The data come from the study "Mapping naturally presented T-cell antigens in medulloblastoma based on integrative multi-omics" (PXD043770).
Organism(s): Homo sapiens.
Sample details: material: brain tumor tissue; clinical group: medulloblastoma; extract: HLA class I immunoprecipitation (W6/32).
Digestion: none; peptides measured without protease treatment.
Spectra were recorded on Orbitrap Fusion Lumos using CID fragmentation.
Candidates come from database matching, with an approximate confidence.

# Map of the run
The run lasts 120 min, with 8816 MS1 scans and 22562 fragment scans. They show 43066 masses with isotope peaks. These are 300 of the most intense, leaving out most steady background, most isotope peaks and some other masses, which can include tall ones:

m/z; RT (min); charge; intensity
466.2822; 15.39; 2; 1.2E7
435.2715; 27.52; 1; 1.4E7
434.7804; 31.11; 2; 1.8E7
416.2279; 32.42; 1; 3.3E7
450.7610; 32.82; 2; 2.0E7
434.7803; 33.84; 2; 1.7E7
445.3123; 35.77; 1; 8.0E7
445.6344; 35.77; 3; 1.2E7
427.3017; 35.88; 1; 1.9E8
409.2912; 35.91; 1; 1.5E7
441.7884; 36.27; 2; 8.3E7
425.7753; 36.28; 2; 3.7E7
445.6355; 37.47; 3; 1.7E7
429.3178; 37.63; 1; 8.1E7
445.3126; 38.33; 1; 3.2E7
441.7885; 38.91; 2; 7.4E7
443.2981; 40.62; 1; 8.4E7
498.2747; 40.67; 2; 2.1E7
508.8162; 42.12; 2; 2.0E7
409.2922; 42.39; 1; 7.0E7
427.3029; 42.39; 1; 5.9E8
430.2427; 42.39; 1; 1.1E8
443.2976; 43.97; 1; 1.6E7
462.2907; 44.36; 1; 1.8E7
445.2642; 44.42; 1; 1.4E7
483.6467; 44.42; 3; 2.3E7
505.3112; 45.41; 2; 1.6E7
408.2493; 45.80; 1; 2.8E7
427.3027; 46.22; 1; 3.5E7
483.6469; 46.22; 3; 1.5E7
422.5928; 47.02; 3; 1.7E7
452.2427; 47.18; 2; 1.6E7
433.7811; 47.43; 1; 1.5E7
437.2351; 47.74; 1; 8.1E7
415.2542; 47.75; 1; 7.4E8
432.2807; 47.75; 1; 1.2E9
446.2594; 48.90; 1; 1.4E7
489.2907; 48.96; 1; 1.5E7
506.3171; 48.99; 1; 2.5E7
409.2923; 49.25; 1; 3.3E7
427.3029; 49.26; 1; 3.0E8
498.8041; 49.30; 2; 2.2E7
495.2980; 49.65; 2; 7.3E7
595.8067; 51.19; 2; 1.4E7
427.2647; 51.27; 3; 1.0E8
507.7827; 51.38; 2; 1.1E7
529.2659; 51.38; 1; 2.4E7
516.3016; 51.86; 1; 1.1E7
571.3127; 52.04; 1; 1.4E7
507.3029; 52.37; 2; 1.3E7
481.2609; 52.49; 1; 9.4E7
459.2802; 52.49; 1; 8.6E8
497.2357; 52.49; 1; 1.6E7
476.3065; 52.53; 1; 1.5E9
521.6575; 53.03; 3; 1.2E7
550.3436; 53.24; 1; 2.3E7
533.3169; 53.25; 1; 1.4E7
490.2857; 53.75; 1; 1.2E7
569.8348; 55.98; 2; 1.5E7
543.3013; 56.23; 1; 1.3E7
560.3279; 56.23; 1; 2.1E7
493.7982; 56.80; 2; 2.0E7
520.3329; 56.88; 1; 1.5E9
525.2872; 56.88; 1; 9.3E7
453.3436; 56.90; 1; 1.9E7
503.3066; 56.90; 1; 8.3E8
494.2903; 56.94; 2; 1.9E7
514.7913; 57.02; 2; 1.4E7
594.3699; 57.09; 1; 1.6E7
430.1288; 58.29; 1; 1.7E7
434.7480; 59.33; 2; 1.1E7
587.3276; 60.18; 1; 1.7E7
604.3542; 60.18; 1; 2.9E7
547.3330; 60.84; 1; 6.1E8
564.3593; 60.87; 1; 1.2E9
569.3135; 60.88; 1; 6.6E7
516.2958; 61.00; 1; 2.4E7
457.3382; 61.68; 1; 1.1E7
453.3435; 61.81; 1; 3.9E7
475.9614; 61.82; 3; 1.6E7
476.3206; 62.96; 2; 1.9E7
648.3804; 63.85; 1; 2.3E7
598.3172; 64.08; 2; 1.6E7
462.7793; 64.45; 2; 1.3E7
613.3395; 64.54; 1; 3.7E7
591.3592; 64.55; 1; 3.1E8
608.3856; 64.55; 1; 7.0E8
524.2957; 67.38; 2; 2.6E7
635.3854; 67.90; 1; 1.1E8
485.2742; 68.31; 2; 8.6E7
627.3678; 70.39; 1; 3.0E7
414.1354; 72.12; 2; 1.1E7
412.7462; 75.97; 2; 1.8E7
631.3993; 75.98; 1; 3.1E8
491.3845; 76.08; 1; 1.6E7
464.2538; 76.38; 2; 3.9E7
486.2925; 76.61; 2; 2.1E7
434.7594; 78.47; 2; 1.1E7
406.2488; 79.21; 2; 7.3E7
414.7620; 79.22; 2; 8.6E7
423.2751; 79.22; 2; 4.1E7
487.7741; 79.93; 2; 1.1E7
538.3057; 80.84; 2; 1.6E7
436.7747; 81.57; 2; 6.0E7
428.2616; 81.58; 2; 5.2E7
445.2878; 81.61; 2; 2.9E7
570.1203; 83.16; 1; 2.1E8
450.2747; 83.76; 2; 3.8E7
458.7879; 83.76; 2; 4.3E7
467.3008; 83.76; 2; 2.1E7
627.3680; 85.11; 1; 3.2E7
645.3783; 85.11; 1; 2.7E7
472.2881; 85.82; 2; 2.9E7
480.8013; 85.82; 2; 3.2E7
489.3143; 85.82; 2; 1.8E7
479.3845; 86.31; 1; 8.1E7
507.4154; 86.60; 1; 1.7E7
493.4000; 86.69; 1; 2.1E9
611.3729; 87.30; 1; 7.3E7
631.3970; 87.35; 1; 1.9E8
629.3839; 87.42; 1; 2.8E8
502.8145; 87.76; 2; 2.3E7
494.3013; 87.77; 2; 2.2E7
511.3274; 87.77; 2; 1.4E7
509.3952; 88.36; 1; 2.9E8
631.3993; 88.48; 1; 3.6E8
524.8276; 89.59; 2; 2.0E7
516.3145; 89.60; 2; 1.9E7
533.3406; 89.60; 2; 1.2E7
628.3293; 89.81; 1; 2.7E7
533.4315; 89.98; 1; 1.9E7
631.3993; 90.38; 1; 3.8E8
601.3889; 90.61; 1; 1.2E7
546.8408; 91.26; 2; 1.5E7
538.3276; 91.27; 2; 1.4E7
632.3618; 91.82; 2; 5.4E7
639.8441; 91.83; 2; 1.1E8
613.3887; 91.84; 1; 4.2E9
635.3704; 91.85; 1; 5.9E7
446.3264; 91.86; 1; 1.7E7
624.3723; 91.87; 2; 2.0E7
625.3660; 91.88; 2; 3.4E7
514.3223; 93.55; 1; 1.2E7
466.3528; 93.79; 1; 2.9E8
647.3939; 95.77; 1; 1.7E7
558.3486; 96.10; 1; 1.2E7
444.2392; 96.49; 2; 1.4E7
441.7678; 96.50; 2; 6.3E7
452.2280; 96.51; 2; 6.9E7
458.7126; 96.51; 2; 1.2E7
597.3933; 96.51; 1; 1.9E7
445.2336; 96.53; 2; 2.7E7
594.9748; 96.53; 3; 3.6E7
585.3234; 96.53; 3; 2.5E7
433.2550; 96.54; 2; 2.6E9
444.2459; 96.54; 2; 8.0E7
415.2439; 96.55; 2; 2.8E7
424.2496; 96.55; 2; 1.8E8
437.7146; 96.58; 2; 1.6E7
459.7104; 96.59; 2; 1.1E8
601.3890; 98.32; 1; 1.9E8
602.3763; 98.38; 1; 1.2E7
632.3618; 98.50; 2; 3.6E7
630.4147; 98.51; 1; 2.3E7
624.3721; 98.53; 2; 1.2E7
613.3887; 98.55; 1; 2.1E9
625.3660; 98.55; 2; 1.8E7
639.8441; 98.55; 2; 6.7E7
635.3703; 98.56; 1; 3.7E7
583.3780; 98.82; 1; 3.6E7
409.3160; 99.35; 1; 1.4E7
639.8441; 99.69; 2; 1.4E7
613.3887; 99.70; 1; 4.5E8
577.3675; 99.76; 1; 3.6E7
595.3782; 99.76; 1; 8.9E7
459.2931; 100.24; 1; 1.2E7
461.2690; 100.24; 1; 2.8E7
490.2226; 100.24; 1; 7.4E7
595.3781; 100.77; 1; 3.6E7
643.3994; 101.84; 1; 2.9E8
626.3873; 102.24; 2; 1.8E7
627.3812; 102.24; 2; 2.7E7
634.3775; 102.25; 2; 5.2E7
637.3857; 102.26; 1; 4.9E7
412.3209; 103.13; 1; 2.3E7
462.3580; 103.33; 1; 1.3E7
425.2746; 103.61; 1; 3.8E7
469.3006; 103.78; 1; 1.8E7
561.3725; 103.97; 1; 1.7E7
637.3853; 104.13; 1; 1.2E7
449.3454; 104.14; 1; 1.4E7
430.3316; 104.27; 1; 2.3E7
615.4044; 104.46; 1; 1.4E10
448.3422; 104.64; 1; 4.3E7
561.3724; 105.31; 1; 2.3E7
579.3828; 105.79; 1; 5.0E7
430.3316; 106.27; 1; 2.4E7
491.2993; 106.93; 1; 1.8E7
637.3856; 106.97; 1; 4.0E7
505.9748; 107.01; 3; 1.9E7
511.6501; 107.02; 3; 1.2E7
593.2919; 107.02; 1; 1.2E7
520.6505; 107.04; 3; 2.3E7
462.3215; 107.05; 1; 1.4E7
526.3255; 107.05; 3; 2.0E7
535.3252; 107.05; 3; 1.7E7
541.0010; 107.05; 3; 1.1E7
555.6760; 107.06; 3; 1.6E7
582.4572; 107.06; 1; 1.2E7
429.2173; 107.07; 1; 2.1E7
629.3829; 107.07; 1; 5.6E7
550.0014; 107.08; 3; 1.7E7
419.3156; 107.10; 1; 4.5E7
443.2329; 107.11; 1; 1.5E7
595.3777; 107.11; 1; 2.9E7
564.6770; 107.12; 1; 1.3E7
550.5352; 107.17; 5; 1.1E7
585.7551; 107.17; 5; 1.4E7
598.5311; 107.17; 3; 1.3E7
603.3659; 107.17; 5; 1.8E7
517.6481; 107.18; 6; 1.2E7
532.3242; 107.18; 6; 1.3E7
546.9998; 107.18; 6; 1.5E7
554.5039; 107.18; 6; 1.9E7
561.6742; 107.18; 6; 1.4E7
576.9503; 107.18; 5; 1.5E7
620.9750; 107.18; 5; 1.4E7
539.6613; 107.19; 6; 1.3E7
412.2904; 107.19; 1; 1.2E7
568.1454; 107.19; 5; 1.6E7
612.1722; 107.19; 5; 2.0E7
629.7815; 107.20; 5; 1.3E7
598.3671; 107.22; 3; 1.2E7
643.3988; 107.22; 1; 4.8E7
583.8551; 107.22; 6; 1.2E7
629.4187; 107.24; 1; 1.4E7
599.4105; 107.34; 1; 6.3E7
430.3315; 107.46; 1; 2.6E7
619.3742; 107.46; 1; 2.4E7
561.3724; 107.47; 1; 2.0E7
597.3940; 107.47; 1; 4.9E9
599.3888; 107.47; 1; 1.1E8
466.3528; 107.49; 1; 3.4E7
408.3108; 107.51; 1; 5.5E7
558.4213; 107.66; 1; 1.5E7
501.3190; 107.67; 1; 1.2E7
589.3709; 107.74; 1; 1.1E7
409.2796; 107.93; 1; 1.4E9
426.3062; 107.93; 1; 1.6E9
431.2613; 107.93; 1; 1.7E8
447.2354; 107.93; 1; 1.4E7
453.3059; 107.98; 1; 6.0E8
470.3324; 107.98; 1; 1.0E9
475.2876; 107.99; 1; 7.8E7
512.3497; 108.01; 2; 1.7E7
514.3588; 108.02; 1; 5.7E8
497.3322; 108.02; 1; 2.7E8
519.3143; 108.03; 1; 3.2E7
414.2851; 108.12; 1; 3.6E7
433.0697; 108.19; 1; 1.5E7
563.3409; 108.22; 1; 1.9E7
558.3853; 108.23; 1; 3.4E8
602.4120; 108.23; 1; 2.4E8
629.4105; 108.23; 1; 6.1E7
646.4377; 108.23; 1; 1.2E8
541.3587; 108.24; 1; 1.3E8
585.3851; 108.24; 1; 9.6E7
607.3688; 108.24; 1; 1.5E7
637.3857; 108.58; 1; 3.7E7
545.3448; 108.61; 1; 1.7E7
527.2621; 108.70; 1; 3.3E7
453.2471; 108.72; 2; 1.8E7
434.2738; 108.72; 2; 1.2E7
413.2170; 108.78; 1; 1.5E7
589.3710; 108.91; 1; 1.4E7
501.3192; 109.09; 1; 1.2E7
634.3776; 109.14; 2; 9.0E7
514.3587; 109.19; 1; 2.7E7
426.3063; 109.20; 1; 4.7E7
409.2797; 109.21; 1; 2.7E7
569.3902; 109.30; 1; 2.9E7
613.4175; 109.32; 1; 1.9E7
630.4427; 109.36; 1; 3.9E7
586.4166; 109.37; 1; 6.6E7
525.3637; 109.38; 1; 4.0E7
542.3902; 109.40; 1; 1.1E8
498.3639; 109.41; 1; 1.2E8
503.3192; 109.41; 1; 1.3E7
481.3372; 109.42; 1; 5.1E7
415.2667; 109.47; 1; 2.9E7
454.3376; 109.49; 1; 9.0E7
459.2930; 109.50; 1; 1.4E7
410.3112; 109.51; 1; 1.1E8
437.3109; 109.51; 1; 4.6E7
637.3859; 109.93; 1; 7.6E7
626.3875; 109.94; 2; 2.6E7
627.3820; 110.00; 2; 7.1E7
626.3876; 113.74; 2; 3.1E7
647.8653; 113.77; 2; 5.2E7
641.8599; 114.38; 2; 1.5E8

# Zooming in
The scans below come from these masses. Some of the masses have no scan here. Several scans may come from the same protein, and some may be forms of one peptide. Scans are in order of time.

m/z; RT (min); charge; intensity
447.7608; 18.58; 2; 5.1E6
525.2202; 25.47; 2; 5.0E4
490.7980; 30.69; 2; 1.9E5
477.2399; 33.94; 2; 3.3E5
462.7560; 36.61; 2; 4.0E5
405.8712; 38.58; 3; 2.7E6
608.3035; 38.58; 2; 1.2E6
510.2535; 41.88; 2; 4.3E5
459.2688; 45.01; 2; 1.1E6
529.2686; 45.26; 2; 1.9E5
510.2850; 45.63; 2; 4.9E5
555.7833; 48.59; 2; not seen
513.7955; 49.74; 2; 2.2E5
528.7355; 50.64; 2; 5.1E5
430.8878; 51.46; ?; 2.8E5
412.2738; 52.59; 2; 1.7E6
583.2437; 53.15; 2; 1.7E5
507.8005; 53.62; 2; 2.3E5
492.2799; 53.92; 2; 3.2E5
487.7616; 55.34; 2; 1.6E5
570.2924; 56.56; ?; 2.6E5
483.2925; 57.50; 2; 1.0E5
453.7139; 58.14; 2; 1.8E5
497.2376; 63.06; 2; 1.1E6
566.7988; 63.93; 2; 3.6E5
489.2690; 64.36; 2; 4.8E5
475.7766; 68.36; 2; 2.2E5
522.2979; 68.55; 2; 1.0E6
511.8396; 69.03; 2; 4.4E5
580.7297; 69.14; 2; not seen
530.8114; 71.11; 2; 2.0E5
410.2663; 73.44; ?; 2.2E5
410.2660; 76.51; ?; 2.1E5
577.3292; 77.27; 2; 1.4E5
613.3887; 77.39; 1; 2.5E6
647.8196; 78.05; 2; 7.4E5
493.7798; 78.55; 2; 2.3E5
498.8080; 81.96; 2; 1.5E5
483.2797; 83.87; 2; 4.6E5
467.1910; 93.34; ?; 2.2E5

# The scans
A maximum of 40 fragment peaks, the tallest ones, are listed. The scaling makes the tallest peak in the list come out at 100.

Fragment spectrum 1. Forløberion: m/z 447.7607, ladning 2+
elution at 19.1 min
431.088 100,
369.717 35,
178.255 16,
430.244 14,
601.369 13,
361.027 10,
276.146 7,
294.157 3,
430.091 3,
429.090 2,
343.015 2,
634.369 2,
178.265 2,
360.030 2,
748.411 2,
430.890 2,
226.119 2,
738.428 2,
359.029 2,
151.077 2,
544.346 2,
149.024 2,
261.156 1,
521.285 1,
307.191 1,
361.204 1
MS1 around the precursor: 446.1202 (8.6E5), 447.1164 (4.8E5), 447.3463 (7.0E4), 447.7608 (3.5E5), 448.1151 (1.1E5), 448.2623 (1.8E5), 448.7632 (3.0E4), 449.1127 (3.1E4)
Labelled peaks: y2 +NK (261.156), y5 +GLI (544.346), y6 +G (601.369), y7 +H (738.428), y7 2+ (369.717), b3 +GVH (294.157), b6 +GGL (521.285), b7 +I (634.369), b8 +N (748.411), y7-NH3 2+ (361.204), b3-H2O (276.146)
Candidate peptides:
1. GVHGGLINK [fair]
2. GVHGGILNK [speculative]
Leucine and isoleucine cannot be told apart here.
Protein: Profilin-1 (PFN1, P07737) (or a close relative)

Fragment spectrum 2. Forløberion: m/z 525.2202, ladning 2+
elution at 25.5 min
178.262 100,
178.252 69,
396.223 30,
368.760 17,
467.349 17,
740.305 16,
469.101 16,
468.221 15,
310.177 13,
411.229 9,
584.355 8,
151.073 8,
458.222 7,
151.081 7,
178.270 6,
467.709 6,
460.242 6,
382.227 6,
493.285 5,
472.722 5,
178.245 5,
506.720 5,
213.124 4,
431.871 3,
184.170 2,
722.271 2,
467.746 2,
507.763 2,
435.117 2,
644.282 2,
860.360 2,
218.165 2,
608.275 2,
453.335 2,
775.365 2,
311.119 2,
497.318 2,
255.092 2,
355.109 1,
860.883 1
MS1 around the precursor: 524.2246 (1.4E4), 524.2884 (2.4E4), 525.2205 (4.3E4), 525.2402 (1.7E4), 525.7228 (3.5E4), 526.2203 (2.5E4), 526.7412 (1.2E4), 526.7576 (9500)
Labelled peaks: none made
Candidate peptides: no confident match

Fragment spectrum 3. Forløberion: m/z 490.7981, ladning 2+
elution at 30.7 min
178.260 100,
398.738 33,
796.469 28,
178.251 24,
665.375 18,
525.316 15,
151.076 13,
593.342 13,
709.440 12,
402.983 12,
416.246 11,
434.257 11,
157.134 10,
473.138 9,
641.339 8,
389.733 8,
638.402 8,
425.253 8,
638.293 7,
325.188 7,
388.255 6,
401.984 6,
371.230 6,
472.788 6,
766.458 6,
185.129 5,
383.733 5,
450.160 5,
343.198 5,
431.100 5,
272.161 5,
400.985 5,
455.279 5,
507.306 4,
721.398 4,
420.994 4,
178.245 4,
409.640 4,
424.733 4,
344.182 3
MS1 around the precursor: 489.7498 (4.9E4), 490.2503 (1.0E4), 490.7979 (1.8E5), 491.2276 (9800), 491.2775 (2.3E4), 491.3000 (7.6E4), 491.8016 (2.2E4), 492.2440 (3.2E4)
Labelled peaks: y3 +QKL (388.255), y4 +H (525.316), y5 +I (638.402), y6 +A (709.440), y7 +S (796.469), y7 2+ (398.738), y8 2+ +L (455.279), b2 +AL (185.129), b3 +S (272.161), b4 +A (343.198), b6 +IH (593.342), b7 +Q (721.398), b8 2+ +K (425.253), y3-NH3 (371.230), y4-H2O (507.306), y7-H2O 2+ (389.733), b4-H2O (325.188), b8-H2O 2+ (416.246), a2 (157.134)
Candidate peptides:
1. ALSAIHQKL [firm]
Protein: Exocyst complex component 2 (EXOC2, Q96KP1)

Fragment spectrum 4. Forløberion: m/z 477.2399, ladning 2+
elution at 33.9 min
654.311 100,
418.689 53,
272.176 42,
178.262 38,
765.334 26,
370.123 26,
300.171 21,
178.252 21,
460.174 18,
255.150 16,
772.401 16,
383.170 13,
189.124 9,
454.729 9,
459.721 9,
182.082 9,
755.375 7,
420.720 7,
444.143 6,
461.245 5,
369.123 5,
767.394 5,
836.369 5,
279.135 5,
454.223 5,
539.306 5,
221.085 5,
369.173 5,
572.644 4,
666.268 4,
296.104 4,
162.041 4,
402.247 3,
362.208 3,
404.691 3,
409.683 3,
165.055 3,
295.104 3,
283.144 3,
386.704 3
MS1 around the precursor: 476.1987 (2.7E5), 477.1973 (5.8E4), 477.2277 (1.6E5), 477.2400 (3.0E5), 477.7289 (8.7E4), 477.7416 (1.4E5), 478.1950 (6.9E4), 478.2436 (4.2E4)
Labelled peaks: y1 +Y (182.082), y5 (654.311), y6 +I (767.394), b2 +WI (300.171), b6 (772.401), b6 2+ (386.704), b6-NH3 (755.375), a2 (272.176)
Candidate peptides:
1. WISKQEY [tentative]

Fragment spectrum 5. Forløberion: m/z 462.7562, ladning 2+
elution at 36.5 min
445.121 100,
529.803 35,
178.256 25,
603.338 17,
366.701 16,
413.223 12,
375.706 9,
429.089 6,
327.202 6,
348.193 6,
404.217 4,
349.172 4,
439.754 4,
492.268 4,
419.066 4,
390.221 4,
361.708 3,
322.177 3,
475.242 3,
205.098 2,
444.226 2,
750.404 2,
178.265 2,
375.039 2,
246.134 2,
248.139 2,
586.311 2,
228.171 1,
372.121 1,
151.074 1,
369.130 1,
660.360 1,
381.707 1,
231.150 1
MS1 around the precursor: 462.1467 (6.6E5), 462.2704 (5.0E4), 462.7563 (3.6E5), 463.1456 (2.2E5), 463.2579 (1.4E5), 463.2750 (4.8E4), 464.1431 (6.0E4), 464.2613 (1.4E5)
Labelled peaks: y3 +FGV (322.177), b5 (475.242), b6 +K (603.338), b7 +F (750.404), b7 2+ (375.706), b8 2+ +G (404.217), b6-NH3 (586.311), b7-H2O 2+ (366.701)
Candidate peptides:
1. RGFGGKFGV [firm]
Protein: Src substrate cortactin (CTTN, Q14247)

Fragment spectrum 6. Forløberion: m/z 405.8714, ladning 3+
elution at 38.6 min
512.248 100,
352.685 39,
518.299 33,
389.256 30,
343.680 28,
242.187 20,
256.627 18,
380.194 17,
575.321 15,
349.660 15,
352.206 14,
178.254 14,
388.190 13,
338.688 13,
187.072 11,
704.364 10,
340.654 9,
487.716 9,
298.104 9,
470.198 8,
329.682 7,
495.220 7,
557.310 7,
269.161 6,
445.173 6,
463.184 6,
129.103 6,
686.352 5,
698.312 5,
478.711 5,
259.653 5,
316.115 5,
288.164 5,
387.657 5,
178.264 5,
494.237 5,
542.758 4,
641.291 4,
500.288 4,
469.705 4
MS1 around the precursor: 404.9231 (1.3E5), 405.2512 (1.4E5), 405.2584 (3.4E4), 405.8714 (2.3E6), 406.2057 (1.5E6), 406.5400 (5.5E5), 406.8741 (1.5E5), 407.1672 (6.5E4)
Labelled peaks: y2 +HL (269.161), y4 +NE (512.248), y4 2+ (256.627), y5 +E (641.291), y6 +G (698.312), y6 2+ (349.660), y8 2+ +FE (487.716), b2 +KL (242.187), b3 +F (389.256), b4 +E (518.299), b4 2+ (259.653), b5 +G (575.321), b5 2+ (288.164), b6 +E (704.364), b6 2+ (352.685), b9 2+ +NEH (542.758), y3-H2O (380.194), y4-H2O (494.237), y4-NH3 (495.220), y6-H2O 2+ (340.654), y8-H2O 2+ (478.711), b4-H2O (500.288), b5-H2O (557.310), b6-H2O (686.352), b6-H2O 2+ (343.680), internal EG (187.072), internal EGE-H2O (298.104), internal EGE (316.115), internal FEGE (463.184)
Candidate peptides:
1. KLFEGENEHL [firm]
Protein: Ras GTPase-activating-like protein IQGAP2 (IQGAP2, Q13576)

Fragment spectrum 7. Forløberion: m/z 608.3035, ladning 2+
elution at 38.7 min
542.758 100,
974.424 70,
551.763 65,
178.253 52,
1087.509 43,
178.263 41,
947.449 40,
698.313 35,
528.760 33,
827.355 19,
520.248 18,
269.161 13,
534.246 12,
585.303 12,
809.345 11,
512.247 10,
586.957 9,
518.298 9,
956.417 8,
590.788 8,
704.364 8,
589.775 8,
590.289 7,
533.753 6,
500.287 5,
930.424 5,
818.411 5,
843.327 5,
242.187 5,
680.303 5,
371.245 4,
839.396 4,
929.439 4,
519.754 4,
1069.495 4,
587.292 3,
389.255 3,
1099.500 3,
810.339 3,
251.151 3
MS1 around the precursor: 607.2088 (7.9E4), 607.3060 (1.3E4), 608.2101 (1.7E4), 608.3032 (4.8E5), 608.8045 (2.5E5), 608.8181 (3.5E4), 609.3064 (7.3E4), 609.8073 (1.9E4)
Same neutral mass as scan 6, at another charge and at about the same time. The peaks in common include scan 6's b2, b3, b4, b6, b9 2+, y2, y4 and y6.
Labelled peaks: y2 +HL (269.161), y4 +NE (512.247), y6 +GE (698.313), y7 +E (827.355), y8 +F (974.424), y9 +L (1087.509), b2 +KL (242.187), b3 +F (389.255), b4 +E (518.298), b6 +GE (704.364), b7 +N (818.411), b8 +E (947.449), b9 2+ +H (542.758), y2-H2O (251.151), y6-H2O (680.303), y7-H2O (809.345), y8-H2O (956.417), y9-H2O (1069.495), b3-H2O (371.245), b4-H2O (500.287), b8-H2O (929.439), b8-NH3 (930.424), b9-H2O 2+ (533.753), b9-NH3 2+ (534.246)
Candidate peptides:
1. KLFEGENEHL [firm]
Protein: Ras GTPase-activating-like protein IQGAP2 (IQGAP2, Q13576)

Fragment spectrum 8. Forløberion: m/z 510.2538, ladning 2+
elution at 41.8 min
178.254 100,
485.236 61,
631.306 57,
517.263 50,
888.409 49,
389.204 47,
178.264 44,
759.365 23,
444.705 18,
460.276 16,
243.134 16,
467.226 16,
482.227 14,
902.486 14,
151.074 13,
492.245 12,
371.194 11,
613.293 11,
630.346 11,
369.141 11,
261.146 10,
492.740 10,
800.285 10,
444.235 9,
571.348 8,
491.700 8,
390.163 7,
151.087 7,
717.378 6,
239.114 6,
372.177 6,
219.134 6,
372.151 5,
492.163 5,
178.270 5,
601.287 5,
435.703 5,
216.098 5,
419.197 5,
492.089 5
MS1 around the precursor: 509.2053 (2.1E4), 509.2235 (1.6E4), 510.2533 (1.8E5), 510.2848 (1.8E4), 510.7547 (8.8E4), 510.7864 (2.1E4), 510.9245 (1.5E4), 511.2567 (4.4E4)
Labelled peaks: y2 +EL (261.146), y3 +Q (389.204), y4 +Q (517.263), y5 +I (630.346), y6 +S (717.378), b2 +SQ (216.098), b4 +SS (390.163), b6 +IQ (631.306), b7 +Q (759.365), b8 +E (888.409), y2-H2O (243.134), y3-H2O (371.194), y3-NH3 (372.177), b4-H2O (372.151), b5-H2O (485.236), b6-H2O (613.293)
Candidate peptides:
1. SQSSIQQEL [firm]
Protein: Zinc finger CCCH domain-containing protein 13 (ZC3H13, Q5T200)

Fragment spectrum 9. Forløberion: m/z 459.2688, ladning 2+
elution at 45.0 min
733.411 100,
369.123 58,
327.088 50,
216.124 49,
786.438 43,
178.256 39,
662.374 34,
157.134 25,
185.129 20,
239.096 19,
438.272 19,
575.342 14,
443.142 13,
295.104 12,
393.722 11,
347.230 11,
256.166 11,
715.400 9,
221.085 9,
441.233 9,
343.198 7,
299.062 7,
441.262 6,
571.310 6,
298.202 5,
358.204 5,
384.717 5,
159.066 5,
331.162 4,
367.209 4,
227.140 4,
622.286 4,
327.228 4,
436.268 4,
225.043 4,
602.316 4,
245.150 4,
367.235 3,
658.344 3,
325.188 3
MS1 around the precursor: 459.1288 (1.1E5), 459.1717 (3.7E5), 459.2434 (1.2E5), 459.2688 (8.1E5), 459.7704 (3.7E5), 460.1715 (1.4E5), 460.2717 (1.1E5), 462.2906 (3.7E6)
Labelled peaks: y3 +SKL (347.230), y5 +ID (575.342), y6 +S (662.374), y7 +A (733.411), y7 2+ (367.209), b2 +AL (185.129), b3 +A (256.166), b4 +S (343.198), b6 +ID (571.310), b7 +S (658.344), b8 +K (786.438), b8 2+ (393.722), y7-H2O (715.400), y7-H2O 2+ (358.204), b4-H2O (325.188), b5-H2O (438.272), b8-H2O 2+ (384.717), a2 (157.134), internal DSK (331.162)
Candidate peptides:
1. ALASIDSKL [firm]
Protein: Vinculin (VCL, P18206)

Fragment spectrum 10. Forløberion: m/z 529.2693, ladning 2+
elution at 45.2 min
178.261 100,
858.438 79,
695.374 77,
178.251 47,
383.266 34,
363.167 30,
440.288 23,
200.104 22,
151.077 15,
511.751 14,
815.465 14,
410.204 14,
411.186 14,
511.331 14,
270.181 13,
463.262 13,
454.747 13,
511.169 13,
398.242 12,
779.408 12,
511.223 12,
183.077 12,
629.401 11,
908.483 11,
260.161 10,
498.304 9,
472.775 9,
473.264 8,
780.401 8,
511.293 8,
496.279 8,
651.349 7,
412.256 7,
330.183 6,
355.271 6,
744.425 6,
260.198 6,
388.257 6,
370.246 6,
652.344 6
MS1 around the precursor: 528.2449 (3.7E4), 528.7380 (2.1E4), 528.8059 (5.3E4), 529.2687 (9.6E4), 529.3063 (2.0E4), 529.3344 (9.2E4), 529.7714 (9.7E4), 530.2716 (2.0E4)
Labelled peaks: y4 (511.293), y6 +PS (695.374), y7 +Y (858.438), b2 +AQ (200.104), b3 +Y (363.167), b2-NH3 (183.077)
Candidate peptides:
1. AQYPSEHLI [fair]
Protein: Nischarin (NISCH, Q9Y2I1), if the peptide is right

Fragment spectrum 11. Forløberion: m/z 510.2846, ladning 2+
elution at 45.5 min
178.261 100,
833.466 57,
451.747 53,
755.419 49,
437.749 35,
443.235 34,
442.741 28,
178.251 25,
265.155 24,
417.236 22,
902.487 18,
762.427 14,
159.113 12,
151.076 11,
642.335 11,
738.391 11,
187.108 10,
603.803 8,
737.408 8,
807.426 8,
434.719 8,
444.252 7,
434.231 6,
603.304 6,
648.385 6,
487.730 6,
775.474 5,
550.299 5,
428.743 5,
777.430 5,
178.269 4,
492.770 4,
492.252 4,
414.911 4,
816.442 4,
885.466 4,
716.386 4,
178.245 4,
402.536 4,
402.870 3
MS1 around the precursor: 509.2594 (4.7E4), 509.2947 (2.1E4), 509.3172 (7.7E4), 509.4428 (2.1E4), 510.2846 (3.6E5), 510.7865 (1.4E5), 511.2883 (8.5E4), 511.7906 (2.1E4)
Labelled peaks: y2 +FV (265.155), y5 +NRL (648.385), y6 +N (762.427), y7 +A (833.466), y7 2+ (417.236), b2 +SV (187.108), b6 (642.335), b7 +L (755.419), b8 +F (902.487), b8 2+ (451.747), y7-NH3 (816.442), b7-H2O (737.408), b7-NH3 (738.391), b8-NH3 (885.466), b8-H2O 2+ (442.741), b8-NH3 2+ (443.235), a2 (159.113)
Candidate peptides:
1. SVANNRLFV [firm]
Protein: Heterogeneous nuclear ribonucleoprotein Q (SYNCRIP, O60506) (or a close relative)

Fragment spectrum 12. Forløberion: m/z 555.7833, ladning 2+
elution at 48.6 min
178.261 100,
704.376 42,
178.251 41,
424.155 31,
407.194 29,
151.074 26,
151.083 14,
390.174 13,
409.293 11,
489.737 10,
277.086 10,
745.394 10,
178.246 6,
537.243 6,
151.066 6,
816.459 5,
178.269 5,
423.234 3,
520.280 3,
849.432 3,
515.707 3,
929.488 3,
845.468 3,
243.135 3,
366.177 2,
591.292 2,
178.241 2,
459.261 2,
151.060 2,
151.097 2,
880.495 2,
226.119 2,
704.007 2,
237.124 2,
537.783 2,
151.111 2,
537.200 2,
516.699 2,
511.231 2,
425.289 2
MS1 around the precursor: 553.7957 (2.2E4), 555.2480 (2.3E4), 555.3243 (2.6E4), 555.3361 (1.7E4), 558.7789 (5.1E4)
Labelled peaks: y3 +PQY (407.194), y4 +L (520.280), y6 +PQ (745.394), b3 +HEV (366.177), b5 +PQ (591.292), b6 +L (704.376), b8 +PQ (929.488)
Candidate peptides:
1. HEVPQLPQY [firm]
Protein: Tyrosine-protein phosphatase non-receptor type 14 (PTPN14, Q15678)

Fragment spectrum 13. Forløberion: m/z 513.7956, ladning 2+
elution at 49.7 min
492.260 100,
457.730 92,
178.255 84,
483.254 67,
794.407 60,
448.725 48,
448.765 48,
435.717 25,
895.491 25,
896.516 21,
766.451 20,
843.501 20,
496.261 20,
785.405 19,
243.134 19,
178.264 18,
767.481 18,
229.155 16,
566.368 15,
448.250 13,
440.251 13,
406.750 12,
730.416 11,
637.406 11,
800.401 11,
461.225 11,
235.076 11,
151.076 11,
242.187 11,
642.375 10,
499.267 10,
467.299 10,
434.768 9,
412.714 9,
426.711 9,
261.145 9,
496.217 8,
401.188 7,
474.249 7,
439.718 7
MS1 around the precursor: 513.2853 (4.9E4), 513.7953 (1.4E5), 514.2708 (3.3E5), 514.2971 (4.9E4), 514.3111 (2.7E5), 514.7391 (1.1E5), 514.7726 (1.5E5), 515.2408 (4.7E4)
Labelled peaks: y2 +EI (261.145), y4 +AE (461.225), y7 +PQV (785.405), b2 +KL (242.187), b4 +PQ (467.299), b5 +V (566.368), b6 +A (637.406), b7 +E (766.451), b8 +E (895.491), b8 2+ (448.250), y2-H2O (243.134)
Candidate peptides:
1. KLPQVAEEI [firm]
Protein: Flotillin-1 (FLOT1, O75955)
Looks chimeric with: ALLKVNQEL, 2+, precursor 514.31. Ions: y6 (730.416), b7 (767.481), y7 (843.501), b8 (896.516)

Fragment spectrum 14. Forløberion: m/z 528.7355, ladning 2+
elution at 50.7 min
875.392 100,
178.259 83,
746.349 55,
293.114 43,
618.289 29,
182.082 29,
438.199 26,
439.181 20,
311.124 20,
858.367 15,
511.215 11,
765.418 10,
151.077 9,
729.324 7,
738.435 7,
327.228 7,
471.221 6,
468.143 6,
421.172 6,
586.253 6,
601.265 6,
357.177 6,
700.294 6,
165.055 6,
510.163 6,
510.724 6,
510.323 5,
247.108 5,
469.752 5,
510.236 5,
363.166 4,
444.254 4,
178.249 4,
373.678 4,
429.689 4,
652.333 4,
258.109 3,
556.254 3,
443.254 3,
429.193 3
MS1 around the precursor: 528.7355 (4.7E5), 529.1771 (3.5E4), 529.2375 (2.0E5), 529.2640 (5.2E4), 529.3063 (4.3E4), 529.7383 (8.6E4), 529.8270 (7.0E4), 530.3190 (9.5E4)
Labelled peaks: y1 +Y (182.082), y2 +E (311.124), y3 +Q (439.181), y4 +F (586.253), y5 +N (700.294), b2 +QE (258.109), b3 +V (357.177), b4 +N (471.221), b5 +F (618.289), b6 +Q (746.349), b7 +E (875.392), y2-H2O (293.114), y3-H2O (421.172), b5-NH3 (601.265), b6-NH3 (729.324), b7-NH3 (858.367)
Candidate peptides:
1. QEVNFQEY [firm]
Protein: Protein S100-A6 (S100A6, P06703)

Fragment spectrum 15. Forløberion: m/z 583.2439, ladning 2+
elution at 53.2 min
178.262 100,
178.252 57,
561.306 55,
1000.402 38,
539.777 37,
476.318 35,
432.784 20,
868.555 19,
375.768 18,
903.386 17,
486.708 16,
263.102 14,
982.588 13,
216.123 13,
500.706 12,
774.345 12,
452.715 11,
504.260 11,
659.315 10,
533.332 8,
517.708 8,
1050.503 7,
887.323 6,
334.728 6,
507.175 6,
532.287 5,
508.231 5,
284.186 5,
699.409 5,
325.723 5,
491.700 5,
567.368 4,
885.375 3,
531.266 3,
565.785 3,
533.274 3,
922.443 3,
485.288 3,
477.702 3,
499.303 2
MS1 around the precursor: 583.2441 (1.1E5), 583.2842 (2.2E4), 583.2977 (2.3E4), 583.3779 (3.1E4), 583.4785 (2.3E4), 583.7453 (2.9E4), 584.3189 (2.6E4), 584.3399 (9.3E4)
Labelled peaks: y6 (659.315), y7 +D (774.345), y8 +E (903.386), b2 +FD (263.102), b4 +ED (507.175), b8 (887.323), b9 +L (1000.402), b9 2+ (500.706), y8-H2O (885.375), b9-H2O 2+ (491.700)
Candidate peptides:
1. FDEDGGHELF [firm]
Protein: RNA-binding Raly-like protein (RALYL, Q86SE5)

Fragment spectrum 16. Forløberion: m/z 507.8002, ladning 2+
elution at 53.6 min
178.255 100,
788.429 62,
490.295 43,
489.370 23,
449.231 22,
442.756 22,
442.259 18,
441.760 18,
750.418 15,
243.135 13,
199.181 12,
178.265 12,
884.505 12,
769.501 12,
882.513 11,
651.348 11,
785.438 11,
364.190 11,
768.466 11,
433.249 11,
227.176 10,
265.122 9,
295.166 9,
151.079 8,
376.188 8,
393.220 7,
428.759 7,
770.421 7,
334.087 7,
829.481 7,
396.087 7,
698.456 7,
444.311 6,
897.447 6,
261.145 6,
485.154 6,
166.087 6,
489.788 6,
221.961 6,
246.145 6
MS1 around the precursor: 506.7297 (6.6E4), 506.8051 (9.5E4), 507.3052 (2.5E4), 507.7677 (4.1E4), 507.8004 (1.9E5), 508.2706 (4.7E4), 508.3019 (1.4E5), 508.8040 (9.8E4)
Labelled peaks: y7 (788.429), b2 +LL (227.176), b8 2+ (442.259), y2-NH3 (243.135), y7-H2O (770.421), b8-H2O 2+ (433.249), a2 (199.181)
Candidate peptides:
1. LLSGRLDQL [good]
Protein: Leucine-rich repeat-containing protein 14 (LRRC14, Q15048)

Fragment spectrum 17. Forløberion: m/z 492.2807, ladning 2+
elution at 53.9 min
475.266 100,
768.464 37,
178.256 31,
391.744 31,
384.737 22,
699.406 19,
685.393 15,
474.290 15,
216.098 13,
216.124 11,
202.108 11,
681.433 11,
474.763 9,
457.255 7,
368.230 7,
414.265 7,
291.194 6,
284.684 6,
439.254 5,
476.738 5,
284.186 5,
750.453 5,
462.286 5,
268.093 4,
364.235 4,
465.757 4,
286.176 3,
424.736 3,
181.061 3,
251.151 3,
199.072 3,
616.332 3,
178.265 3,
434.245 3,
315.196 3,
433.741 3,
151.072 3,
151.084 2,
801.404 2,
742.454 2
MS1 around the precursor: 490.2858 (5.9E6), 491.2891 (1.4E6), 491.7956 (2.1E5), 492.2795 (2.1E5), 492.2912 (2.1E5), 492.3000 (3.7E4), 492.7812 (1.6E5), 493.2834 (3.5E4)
Labelled peaks: y3 +HLV (368.230), y6 +SLI (681.433), y7 +S (768.464), y7 2+ (384.737), b2 +SQ (216.098), b6 (616.332), b8 2+ +HL (433.741), y7-H2O (750.453), b2-NH3 (199.072), b8-H2O 2+ (424.736), internal LIH (364.235), b8 2+ isotope (434.245)
Candidate peptides:
1. SQSSLIHLV [firm]
Protein: Putative cytosolic acyl coenzyme A thioester hydrolase-like (ACOT7L, Q6ZUV0) (or a close relative)

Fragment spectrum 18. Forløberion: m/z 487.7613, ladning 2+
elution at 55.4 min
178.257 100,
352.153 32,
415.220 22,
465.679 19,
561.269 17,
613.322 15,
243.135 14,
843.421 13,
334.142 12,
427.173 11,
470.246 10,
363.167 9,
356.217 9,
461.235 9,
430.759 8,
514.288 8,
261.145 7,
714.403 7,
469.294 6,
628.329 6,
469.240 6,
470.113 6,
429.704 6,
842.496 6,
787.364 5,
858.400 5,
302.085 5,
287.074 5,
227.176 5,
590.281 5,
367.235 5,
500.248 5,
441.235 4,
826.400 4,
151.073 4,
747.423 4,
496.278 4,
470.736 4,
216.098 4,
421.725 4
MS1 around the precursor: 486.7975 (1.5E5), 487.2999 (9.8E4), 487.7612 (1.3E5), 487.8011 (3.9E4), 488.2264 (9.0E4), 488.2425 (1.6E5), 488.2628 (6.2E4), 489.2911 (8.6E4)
Labelled peaks: y4 (461.235), y5 +E (590.281), b5 (514.288), b6 +N (628.329), b8 +SQ (843.421), y2-NH3 (243.135), b4-H2O (367.235), b5-H2O (496.278), b8-NH3 (826.400)
Candidate peptides:
1. ALSIENSQL [firm]
Protein: Protein LDOC1 (LDOC1, O95751)
Looks chimeric with: SQFPTPEAV, 2+, precursor 488.24. Ions: b2 (216.098), b3 (363.167), y4 (415.220), b5 (561.269), y6 (613.322), b7 (787.364), b8 (858.400)

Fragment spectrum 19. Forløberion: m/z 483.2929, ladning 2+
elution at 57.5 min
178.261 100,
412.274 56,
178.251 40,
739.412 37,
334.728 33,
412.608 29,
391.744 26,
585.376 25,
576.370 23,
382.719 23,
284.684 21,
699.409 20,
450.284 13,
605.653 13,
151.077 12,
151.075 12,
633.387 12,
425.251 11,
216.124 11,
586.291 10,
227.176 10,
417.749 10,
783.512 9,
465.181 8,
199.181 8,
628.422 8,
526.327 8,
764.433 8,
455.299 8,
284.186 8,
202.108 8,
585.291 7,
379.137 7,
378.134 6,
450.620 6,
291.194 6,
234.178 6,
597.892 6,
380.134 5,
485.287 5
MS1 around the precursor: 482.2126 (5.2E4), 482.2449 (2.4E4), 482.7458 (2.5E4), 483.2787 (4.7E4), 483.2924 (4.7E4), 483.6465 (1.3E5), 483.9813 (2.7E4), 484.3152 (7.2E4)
Labelled peaks: y4 (425.251), y7 +SNL (739.412), b2 +IL (227.176), b8 2+ (417.749), a2 (199.181)
Candidate peptides:
1. ILSNLGHVL [good]
Protein: SID1 transmembrane family member 1 (SIDT1, Q9NXL6)

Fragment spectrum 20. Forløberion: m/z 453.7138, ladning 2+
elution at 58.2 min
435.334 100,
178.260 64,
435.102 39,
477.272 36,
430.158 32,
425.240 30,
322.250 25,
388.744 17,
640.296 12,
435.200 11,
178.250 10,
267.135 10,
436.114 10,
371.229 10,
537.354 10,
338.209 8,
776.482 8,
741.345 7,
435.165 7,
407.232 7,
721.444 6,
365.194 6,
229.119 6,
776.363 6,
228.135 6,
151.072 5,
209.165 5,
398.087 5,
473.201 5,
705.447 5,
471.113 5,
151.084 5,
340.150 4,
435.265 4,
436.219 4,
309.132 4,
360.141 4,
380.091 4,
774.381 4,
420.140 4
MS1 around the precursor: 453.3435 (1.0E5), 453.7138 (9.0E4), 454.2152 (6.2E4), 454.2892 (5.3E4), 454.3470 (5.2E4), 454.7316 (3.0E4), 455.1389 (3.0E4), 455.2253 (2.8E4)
Labelled peaks: y2 +TF (267.135), y4 +PI (477.272), b4 (430.158), b6 +PI (640.296), b7 +T (741.345)
Candidate peptides:
1. DEGQPITF [good]
Protein: Interactor protein for cytohesin exchange factors 1 (IPCEF1, Q8WWN9) (or a close relative)

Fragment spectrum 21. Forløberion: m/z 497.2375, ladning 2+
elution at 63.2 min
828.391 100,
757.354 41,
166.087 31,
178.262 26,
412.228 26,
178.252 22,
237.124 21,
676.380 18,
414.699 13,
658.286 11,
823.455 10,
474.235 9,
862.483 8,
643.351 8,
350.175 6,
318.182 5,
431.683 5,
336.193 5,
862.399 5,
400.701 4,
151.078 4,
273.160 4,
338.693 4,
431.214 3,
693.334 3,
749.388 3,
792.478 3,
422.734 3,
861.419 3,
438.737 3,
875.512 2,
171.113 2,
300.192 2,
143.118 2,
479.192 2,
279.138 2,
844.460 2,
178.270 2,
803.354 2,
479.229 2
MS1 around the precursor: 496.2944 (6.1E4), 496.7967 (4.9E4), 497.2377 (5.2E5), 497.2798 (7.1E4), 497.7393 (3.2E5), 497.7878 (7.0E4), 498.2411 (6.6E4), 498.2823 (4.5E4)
Labelled peaks: y1 +F (166.087), y2 +A (237.124), y3 +V (336.193), b5 (658.286), b6 +V (757.354), b7 +A (828.391), b7 2+ (414.699), y3-H2O (318.182), internal VA-CO (143.118), internal VA (171.113)
Candidate peptides:
1. DEHLYVAF [firm]
Protein: Crooked neck-like protein 1 (CRNKL1, Q9BZJ0)

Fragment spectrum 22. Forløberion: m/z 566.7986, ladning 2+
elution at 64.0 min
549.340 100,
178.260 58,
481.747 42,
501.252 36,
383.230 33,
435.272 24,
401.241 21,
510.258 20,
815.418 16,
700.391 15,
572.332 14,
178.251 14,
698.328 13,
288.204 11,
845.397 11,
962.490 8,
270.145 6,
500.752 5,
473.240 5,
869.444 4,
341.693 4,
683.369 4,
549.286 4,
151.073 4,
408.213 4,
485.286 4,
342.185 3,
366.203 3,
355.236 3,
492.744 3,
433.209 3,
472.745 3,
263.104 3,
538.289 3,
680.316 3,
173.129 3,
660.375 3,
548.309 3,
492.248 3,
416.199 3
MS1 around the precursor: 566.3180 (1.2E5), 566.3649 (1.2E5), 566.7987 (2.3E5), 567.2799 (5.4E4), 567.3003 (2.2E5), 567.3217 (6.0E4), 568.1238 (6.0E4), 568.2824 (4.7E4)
Labelled peaks: y2 +RL (288.204), y3 +F (435.272), y4 +H (572.332), y5 +Q (700.391), y6 +D (815.418), y6 2+ (408.213), y7 +F (962.490), y7 2+ (481.747), y8 2+ +L (538.289), b4 (433.209), b6 +QH (698.328), b7 +F (845.397), b8 2+ +R (501.252), y5-NH3 (683.369), y5-NH3 2+ (342.185), y7-H2O 2+ (472.745), b6-H2O (680.316), b8-H2O 2+ (492.248), b8-NH3 2+ (492.744), internal FD (263.104)
Candidate peptides:
1. GLFDQHFRL [firm]
Protein: Nischarin (NISCH, Q9Y2I1)

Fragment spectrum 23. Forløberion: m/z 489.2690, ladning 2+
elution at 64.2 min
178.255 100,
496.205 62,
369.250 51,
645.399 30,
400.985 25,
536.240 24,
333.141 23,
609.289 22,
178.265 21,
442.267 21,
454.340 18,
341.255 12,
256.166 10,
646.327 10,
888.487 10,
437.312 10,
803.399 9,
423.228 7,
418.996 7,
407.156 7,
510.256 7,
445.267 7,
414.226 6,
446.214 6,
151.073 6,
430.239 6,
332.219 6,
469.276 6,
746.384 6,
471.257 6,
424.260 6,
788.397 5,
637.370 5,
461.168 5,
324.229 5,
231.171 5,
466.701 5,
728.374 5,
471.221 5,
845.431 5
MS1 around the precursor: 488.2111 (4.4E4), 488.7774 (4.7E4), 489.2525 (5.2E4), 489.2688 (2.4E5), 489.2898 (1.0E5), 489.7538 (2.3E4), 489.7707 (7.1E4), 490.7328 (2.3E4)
Labelled peaks: y3 +NEA (333.141), y4 +Y (496.205), y5 +I (609.289), b3 +ALA (256.166), b4 +L (369.250), b6 +IY (645.399), b8 +NE (888.487), a4 (341.255), internal YNE (407.156)
Candidate peptides:
1. ALALIYNEA [firm]
Protein: Protein S100-A6 (S100A6, P06703)

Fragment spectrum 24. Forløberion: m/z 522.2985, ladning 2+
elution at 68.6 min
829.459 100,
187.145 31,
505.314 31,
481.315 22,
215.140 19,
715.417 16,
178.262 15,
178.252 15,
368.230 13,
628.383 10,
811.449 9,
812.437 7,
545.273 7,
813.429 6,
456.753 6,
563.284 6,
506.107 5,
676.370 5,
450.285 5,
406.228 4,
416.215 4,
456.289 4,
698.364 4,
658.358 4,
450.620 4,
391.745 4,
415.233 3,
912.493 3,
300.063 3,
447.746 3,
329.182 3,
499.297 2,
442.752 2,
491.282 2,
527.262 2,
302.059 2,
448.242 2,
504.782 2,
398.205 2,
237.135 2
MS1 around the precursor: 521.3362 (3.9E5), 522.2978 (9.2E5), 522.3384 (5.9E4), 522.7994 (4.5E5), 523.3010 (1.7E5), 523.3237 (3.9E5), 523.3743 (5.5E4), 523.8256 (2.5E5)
Labelled peaks: y3 +HVL (368.230), y4 +I (481.315), y5 +F (628.383), y6 +S (715.417), y7 +N (829.459), y7 2+ (415.233), b2 +TL (215.140), b3 +N (329.182), b4 +S (416.215), b5 +F (563.284), b6 +I (676.370), b7 +H (813.429), b8 +V (912.493), b8 2+ (456.753), y7-H2O (811.449), y7-NH3 (812.437), y7-H2O 2+ (406.228), b4-H2O (398.205), b5-H2O (545.273), b6-H2O (658.358), b8-H2O 2+ (447.746), b8-NH3 2+ (448.242), a2 (187.145), internal HV (237.135)
Candidate peptides:
1. TLNSFIHVL [firm]
Protein: Very long chain fatty acid elongase 5 (ELOVL5, Q9NYP7)

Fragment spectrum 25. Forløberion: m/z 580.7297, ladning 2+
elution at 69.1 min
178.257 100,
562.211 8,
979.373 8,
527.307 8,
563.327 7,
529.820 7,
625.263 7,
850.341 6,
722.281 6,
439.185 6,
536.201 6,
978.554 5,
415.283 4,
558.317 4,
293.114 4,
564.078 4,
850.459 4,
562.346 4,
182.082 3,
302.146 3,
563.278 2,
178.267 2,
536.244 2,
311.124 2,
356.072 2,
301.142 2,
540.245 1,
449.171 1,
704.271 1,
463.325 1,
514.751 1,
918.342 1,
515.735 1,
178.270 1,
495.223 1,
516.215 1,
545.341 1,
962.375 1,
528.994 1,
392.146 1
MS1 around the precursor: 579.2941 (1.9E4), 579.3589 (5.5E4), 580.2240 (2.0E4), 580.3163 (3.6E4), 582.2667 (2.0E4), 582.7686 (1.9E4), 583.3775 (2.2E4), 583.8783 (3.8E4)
Labelled peaks: y1 +Y (182.082), y2 +E (311.124), y3 +Q (439.185), y4 +W (625.263), b3 +DEF (392.146), b4 +G (449.171), b5 +S (536.201), b6 +W (722.281), b7 +Q (850.341), b8 +E (979.373), y2-H2O (293.114), b6-H2O (704.271)
Candidate peptides:
1. DEFGSWQEY [firm]
Protein: Protein mono-ADP-ribosyltransferase PARP12 (PARP12, Q9H0J9)

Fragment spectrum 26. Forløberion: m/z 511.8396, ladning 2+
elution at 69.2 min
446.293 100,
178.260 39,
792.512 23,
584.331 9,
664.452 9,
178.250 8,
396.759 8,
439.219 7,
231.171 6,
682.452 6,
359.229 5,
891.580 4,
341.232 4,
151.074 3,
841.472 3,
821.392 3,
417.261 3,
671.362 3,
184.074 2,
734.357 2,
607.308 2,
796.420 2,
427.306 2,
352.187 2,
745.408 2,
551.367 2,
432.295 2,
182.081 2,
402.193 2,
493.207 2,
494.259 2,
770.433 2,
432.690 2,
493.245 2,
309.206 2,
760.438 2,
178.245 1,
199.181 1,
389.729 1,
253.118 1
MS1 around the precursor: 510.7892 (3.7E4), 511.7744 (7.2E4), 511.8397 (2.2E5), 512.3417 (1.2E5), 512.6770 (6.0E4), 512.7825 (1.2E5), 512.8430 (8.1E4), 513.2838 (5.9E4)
Labelled peaks: y2 +VI (231.171), y3 +Q (359.229), y6 +PLI (682.452), b3 +RLA (341.232), b5 +PL (551.367), b6 +I (664.452), b7 +Q (792.512), b7 2+ (396.759), b8 +V (891.580), b8 2+ (446.293)
Candidate peptides:
1. RLAPLIQVI [firm]
Protein: Huntingtin-interacting protein 1-related protein (HIP1R, O75146) (or a close relative)

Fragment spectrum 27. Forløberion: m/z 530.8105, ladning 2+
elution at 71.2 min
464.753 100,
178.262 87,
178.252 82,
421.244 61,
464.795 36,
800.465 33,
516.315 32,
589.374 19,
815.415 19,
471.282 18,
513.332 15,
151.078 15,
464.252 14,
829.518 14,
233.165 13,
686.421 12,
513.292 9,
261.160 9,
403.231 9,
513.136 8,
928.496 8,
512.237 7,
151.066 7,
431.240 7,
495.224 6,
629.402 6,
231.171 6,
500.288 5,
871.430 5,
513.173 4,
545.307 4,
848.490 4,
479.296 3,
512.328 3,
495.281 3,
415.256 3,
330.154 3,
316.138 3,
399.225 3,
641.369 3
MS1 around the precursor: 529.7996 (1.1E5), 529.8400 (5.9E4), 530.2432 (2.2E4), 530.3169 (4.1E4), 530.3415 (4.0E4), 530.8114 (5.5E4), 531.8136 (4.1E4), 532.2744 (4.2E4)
Labelled peaks: y3 +DRI (403.231), y4 +I (516.315), y5 +I (629.402), y6 +G (686.421), y7 +N (800.465), b2 +FL (261.160), b5 +NGI (545.307), b6-NH3 (641.369), a2 (233.165)
Candidate peptides:
1. FLNGIIDRI [firm]
Protein: tRNA (guanosine(18)-2'-O)-methyltransferase TARBP1 (TARBP1, Q13395)

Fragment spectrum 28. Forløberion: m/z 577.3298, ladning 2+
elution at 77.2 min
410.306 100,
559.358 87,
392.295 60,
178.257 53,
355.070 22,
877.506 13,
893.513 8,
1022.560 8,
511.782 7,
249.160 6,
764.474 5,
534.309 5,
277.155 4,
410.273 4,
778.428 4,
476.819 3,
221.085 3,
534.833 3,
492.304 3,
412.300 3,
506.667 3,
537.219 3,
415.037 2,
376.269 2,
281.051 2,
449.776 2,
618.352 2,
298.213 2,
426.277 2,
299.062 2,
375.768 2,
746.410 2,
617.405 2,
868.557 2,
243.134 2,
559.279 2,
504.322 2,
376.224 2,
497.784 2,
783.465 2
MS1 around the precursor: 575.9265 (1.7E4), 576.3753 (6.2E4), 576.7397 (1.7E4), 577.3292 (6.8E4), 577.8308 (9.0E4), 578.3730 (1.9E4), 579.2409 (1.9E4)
Labelled peaks: y6 (778.428), y7 +V (877.506), b2 +YL (277.155), b3 +V (376.224), b4 +K (504.322), b5 +I (617.405), b6 +F (764.474), b7 +E (893.513), b8 +E (1022.560), b8 2+ (511.782), y2-H2O (243.134), a2 (249.160)
Candidate peptides:
1. YLVKIFEEL [good]
Protein: Kelch-like ECH-associated protein 1 (KEAP1, Q14145)

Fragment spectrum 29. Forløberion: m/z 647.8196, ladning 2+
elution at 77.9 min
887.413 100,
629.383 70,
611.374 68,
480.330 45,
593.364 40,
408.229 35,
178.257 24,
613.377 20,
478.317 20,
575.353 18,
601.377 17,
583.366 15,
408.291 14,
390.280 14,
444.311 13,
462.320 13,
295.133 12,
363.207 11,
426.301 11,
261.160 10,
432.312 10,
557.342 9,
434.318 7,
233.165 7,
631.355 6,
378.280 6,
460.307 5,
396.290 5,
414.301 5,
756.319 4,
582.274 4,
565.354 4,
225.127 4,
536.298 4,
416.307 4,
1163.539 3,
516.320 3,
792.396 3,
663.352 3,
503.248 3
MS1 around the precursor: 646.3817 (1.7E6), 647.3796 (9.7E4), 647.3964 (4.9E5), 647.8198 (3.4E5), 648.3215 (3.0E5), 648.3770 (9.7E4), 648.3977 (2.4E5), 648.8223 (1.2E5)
Labelled peaks: y4 (503.248), y8 (887.413), b2 +FL (261.160), b3 +F (408.229), b6 +PGT (663.352), b7 +E (792.396), b10 +NQE (1163.539), a2 (233.165)
Candidate peptides:
1. FLFPGTENQEL [firm]
Protein: Nestin (NES, P48681)

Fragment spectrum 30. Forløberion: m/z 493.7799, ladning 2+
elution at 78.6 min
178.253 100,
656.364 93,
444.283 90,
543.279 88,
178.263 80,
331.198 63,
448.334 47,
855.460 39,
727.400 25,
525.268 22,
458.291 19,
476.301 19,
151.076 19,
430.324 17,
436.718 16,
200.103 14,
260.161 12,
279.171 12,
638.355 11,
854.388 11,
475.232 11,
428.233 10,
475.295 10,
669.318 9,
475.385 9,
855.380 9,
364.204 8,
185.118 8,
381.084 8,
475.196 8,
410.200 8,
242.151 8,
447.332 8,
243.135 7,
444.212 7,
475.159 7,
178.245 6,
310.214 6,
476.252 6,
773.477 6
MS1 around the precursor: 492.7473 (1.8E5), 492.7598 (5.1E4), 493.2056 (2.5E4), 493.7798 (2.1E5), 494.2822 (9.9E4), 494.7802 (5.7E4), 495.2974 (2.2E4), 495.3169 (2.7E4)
Labelled peaks: y2 +QL (260.161), y3 +A (331.198), y4 +L (444.283), b4 (444.212), b5 +V (543.279), b6 +L (656.364), b7 +A (727.400), b8 +Q (855.460), y2-H2O (242.151), y2-NH3 (243.135), b5-H2O (525.268), b6-H2O (638.355), internal AQ (200.103)
Candidate peptides:
1. TLNDVLAQL [firm]
Protein: DNA mismatch repair protein Msh2 (MSH2, P43246)

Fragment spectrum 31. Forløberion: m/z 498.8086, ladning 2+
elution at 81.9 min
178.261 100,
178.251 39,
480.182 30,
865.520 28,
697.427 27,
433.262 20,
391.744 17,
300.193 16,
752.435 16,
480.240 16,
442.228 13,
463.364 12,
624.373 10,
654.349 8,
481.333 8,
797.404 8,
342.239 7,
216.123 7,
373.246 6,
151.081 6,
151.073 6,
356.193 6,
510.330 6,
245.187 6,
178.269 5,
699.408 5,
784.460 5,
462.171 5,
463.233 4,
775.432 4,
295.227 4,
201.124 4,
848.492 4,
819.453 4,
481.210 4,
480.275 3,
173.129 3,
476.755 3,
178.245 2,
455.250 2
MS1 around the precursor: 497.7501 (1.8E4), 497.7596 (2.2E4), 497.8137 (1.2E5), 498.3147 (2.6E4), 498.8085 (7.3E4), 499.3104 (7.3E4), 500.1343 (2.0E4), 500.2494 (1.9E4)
Labelled peaks: y2 +LL (245.187), y3 +Q (373.246), y6 +PLN (697.427), y7 +S (784.460), b3 +VIS (300.193), b5 +PL (510.330), b6 +N (624.373), b7 +Q (752.435), b8 +L (865.520), b8-NH3 (848.492), internal LNQ (356.193)
Candidate peptides:
1. VISPLNQLL [fair]
2. ISVPQVQLI [speculative]
The fragments do not clearly separate these candidates.
Protein: Dynamin-binding protein (DNMBP, Q6XZF7), if the peptide is right

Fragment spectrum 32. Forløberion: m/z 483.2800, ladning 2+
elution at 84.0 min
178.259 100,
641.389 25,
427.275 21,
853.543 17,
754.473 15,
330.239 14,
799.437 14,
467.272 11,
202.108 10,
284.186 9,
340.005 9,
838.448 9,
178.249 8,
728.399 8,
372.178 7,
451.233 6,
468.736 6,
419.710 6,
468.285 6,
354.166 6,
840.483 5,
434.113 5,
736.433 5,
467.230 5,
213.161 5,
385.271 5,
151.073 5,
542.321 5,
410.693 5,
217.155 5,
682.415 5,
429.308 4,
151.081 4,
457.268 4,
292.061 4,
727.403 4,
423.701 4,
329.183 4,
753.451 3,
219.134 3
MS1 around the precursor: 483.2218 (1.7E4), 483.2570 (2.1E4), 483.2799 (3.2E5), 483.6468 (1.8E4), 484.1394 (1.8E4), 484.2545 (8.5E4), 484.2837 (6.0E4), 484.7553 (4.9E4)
Labelled peaks: none made
Candidate peptides: unassigned

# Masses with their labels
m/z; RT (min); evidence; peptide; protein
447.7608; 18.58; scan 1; GVHGGLINK (I or L uncertain); PFN1 (or a close relative)
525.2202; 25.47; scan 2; no label; -
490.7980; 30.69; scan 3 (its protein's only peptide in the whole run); ALSAIHQKL; EXOC2 (rests on one peptide)
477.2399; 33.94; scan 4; WISKQEY (uncertain); -
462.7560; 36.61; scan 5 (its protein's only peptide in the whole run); RGFGGKFGV; CTTN (rests on one peptide)
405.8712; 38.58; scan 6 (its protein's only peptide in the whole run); KLFEGENEHL; IQGAP2 (rests on one peptide)
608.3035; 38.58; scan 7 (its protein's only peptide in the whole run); KLFEGENEHL; IQGAP2 (rests on one peptide)
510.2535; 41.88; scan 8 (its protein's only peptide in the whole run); SQSSIQQEL; ZC3H13 (rests on one peptide)
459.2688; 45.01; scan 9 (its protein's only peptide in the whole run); ALASIDSKL; VCL (rests on one peptide)
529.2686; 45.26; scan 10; AQYPSEHLI (uncertain); NISCH, if the peptide is right
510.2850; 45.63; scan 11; SVANNRLFV; SYNCRIP (or a close relative)
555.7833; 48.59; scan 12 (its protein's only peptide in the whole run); HEVPQLPQY; PTPN14 (rests on one peptide)
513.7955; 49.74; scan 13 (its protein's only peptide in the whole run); KLPQVAEEI; FLOT1 (rests on one peptide)
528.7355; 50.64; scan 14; QEVNFQEY; S100A6
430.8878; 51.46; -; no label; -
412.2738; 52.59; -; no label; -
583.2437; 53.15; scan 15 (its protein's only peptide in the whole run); FDEDGGHELF; RALYL (rests on one peptide)
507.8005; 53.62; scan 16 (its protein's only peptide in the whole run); LLSGRLDQL; LRRC14 (rests on one peptide)
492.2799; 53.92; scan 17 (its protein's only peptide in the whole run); SQSSLIHLV; ACOT7L (or a close relative) (rests on one peptide)
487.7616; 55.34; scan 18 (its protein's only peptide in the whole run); ALSIENSQL; LDOC1 (rests on one peptide)
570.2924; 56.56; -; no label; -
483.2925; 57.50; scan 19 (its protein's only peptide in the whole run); ILSNLGHVL; SIDT1 (rests on one peptide)
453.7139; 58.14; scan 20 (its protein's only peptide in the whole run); DEGQPITF; IPCEF1 (or a close relative) (rests on one peptide)
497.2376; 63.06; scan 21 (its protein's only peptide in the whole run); DEHLYVAF; CRNKL1 (rests on one peptide)
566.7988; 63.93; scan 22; GLFDQHFRL; NISCH
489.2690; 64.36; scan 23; ALALIYNEA; S100A6
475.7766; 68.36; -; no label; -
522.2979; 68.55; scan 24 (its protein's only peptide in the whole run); TLNSFIHVL; ELOVL5 (rests on one peptide)
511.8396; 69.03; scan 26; RLAPLIQVI; HIP1R (or a close relative)
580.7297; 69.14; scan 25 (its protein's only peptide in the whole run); DEFGSWQEY; PARP12 (rests on one peptide)
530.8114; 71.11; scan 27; FLNGIIDRI; TARBP1
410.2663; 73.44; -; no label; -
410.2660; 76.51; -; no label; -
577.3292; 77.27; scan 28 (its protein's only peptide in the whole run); YLVKIFEEL; KEAP1 (rests on one peptide)
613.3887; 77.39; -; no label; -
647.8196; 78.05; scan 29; FLFPGTENQEL; NES
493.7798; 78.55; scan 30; TLNDVLAQL; MSH2
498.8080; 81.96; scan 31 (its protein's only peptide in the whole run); VISPLNQLL (uncertain); DNMBP, if the peptide is right (rests on one peptide)
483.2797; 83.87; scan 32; no label; -
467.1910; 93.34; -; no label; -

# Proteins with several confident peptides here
- Scans 14 and 23: 2 peptides of Protein S100-A6 (S100A6, P06703). These scans cover residues 66-73 and 79-87 of its 90 residues.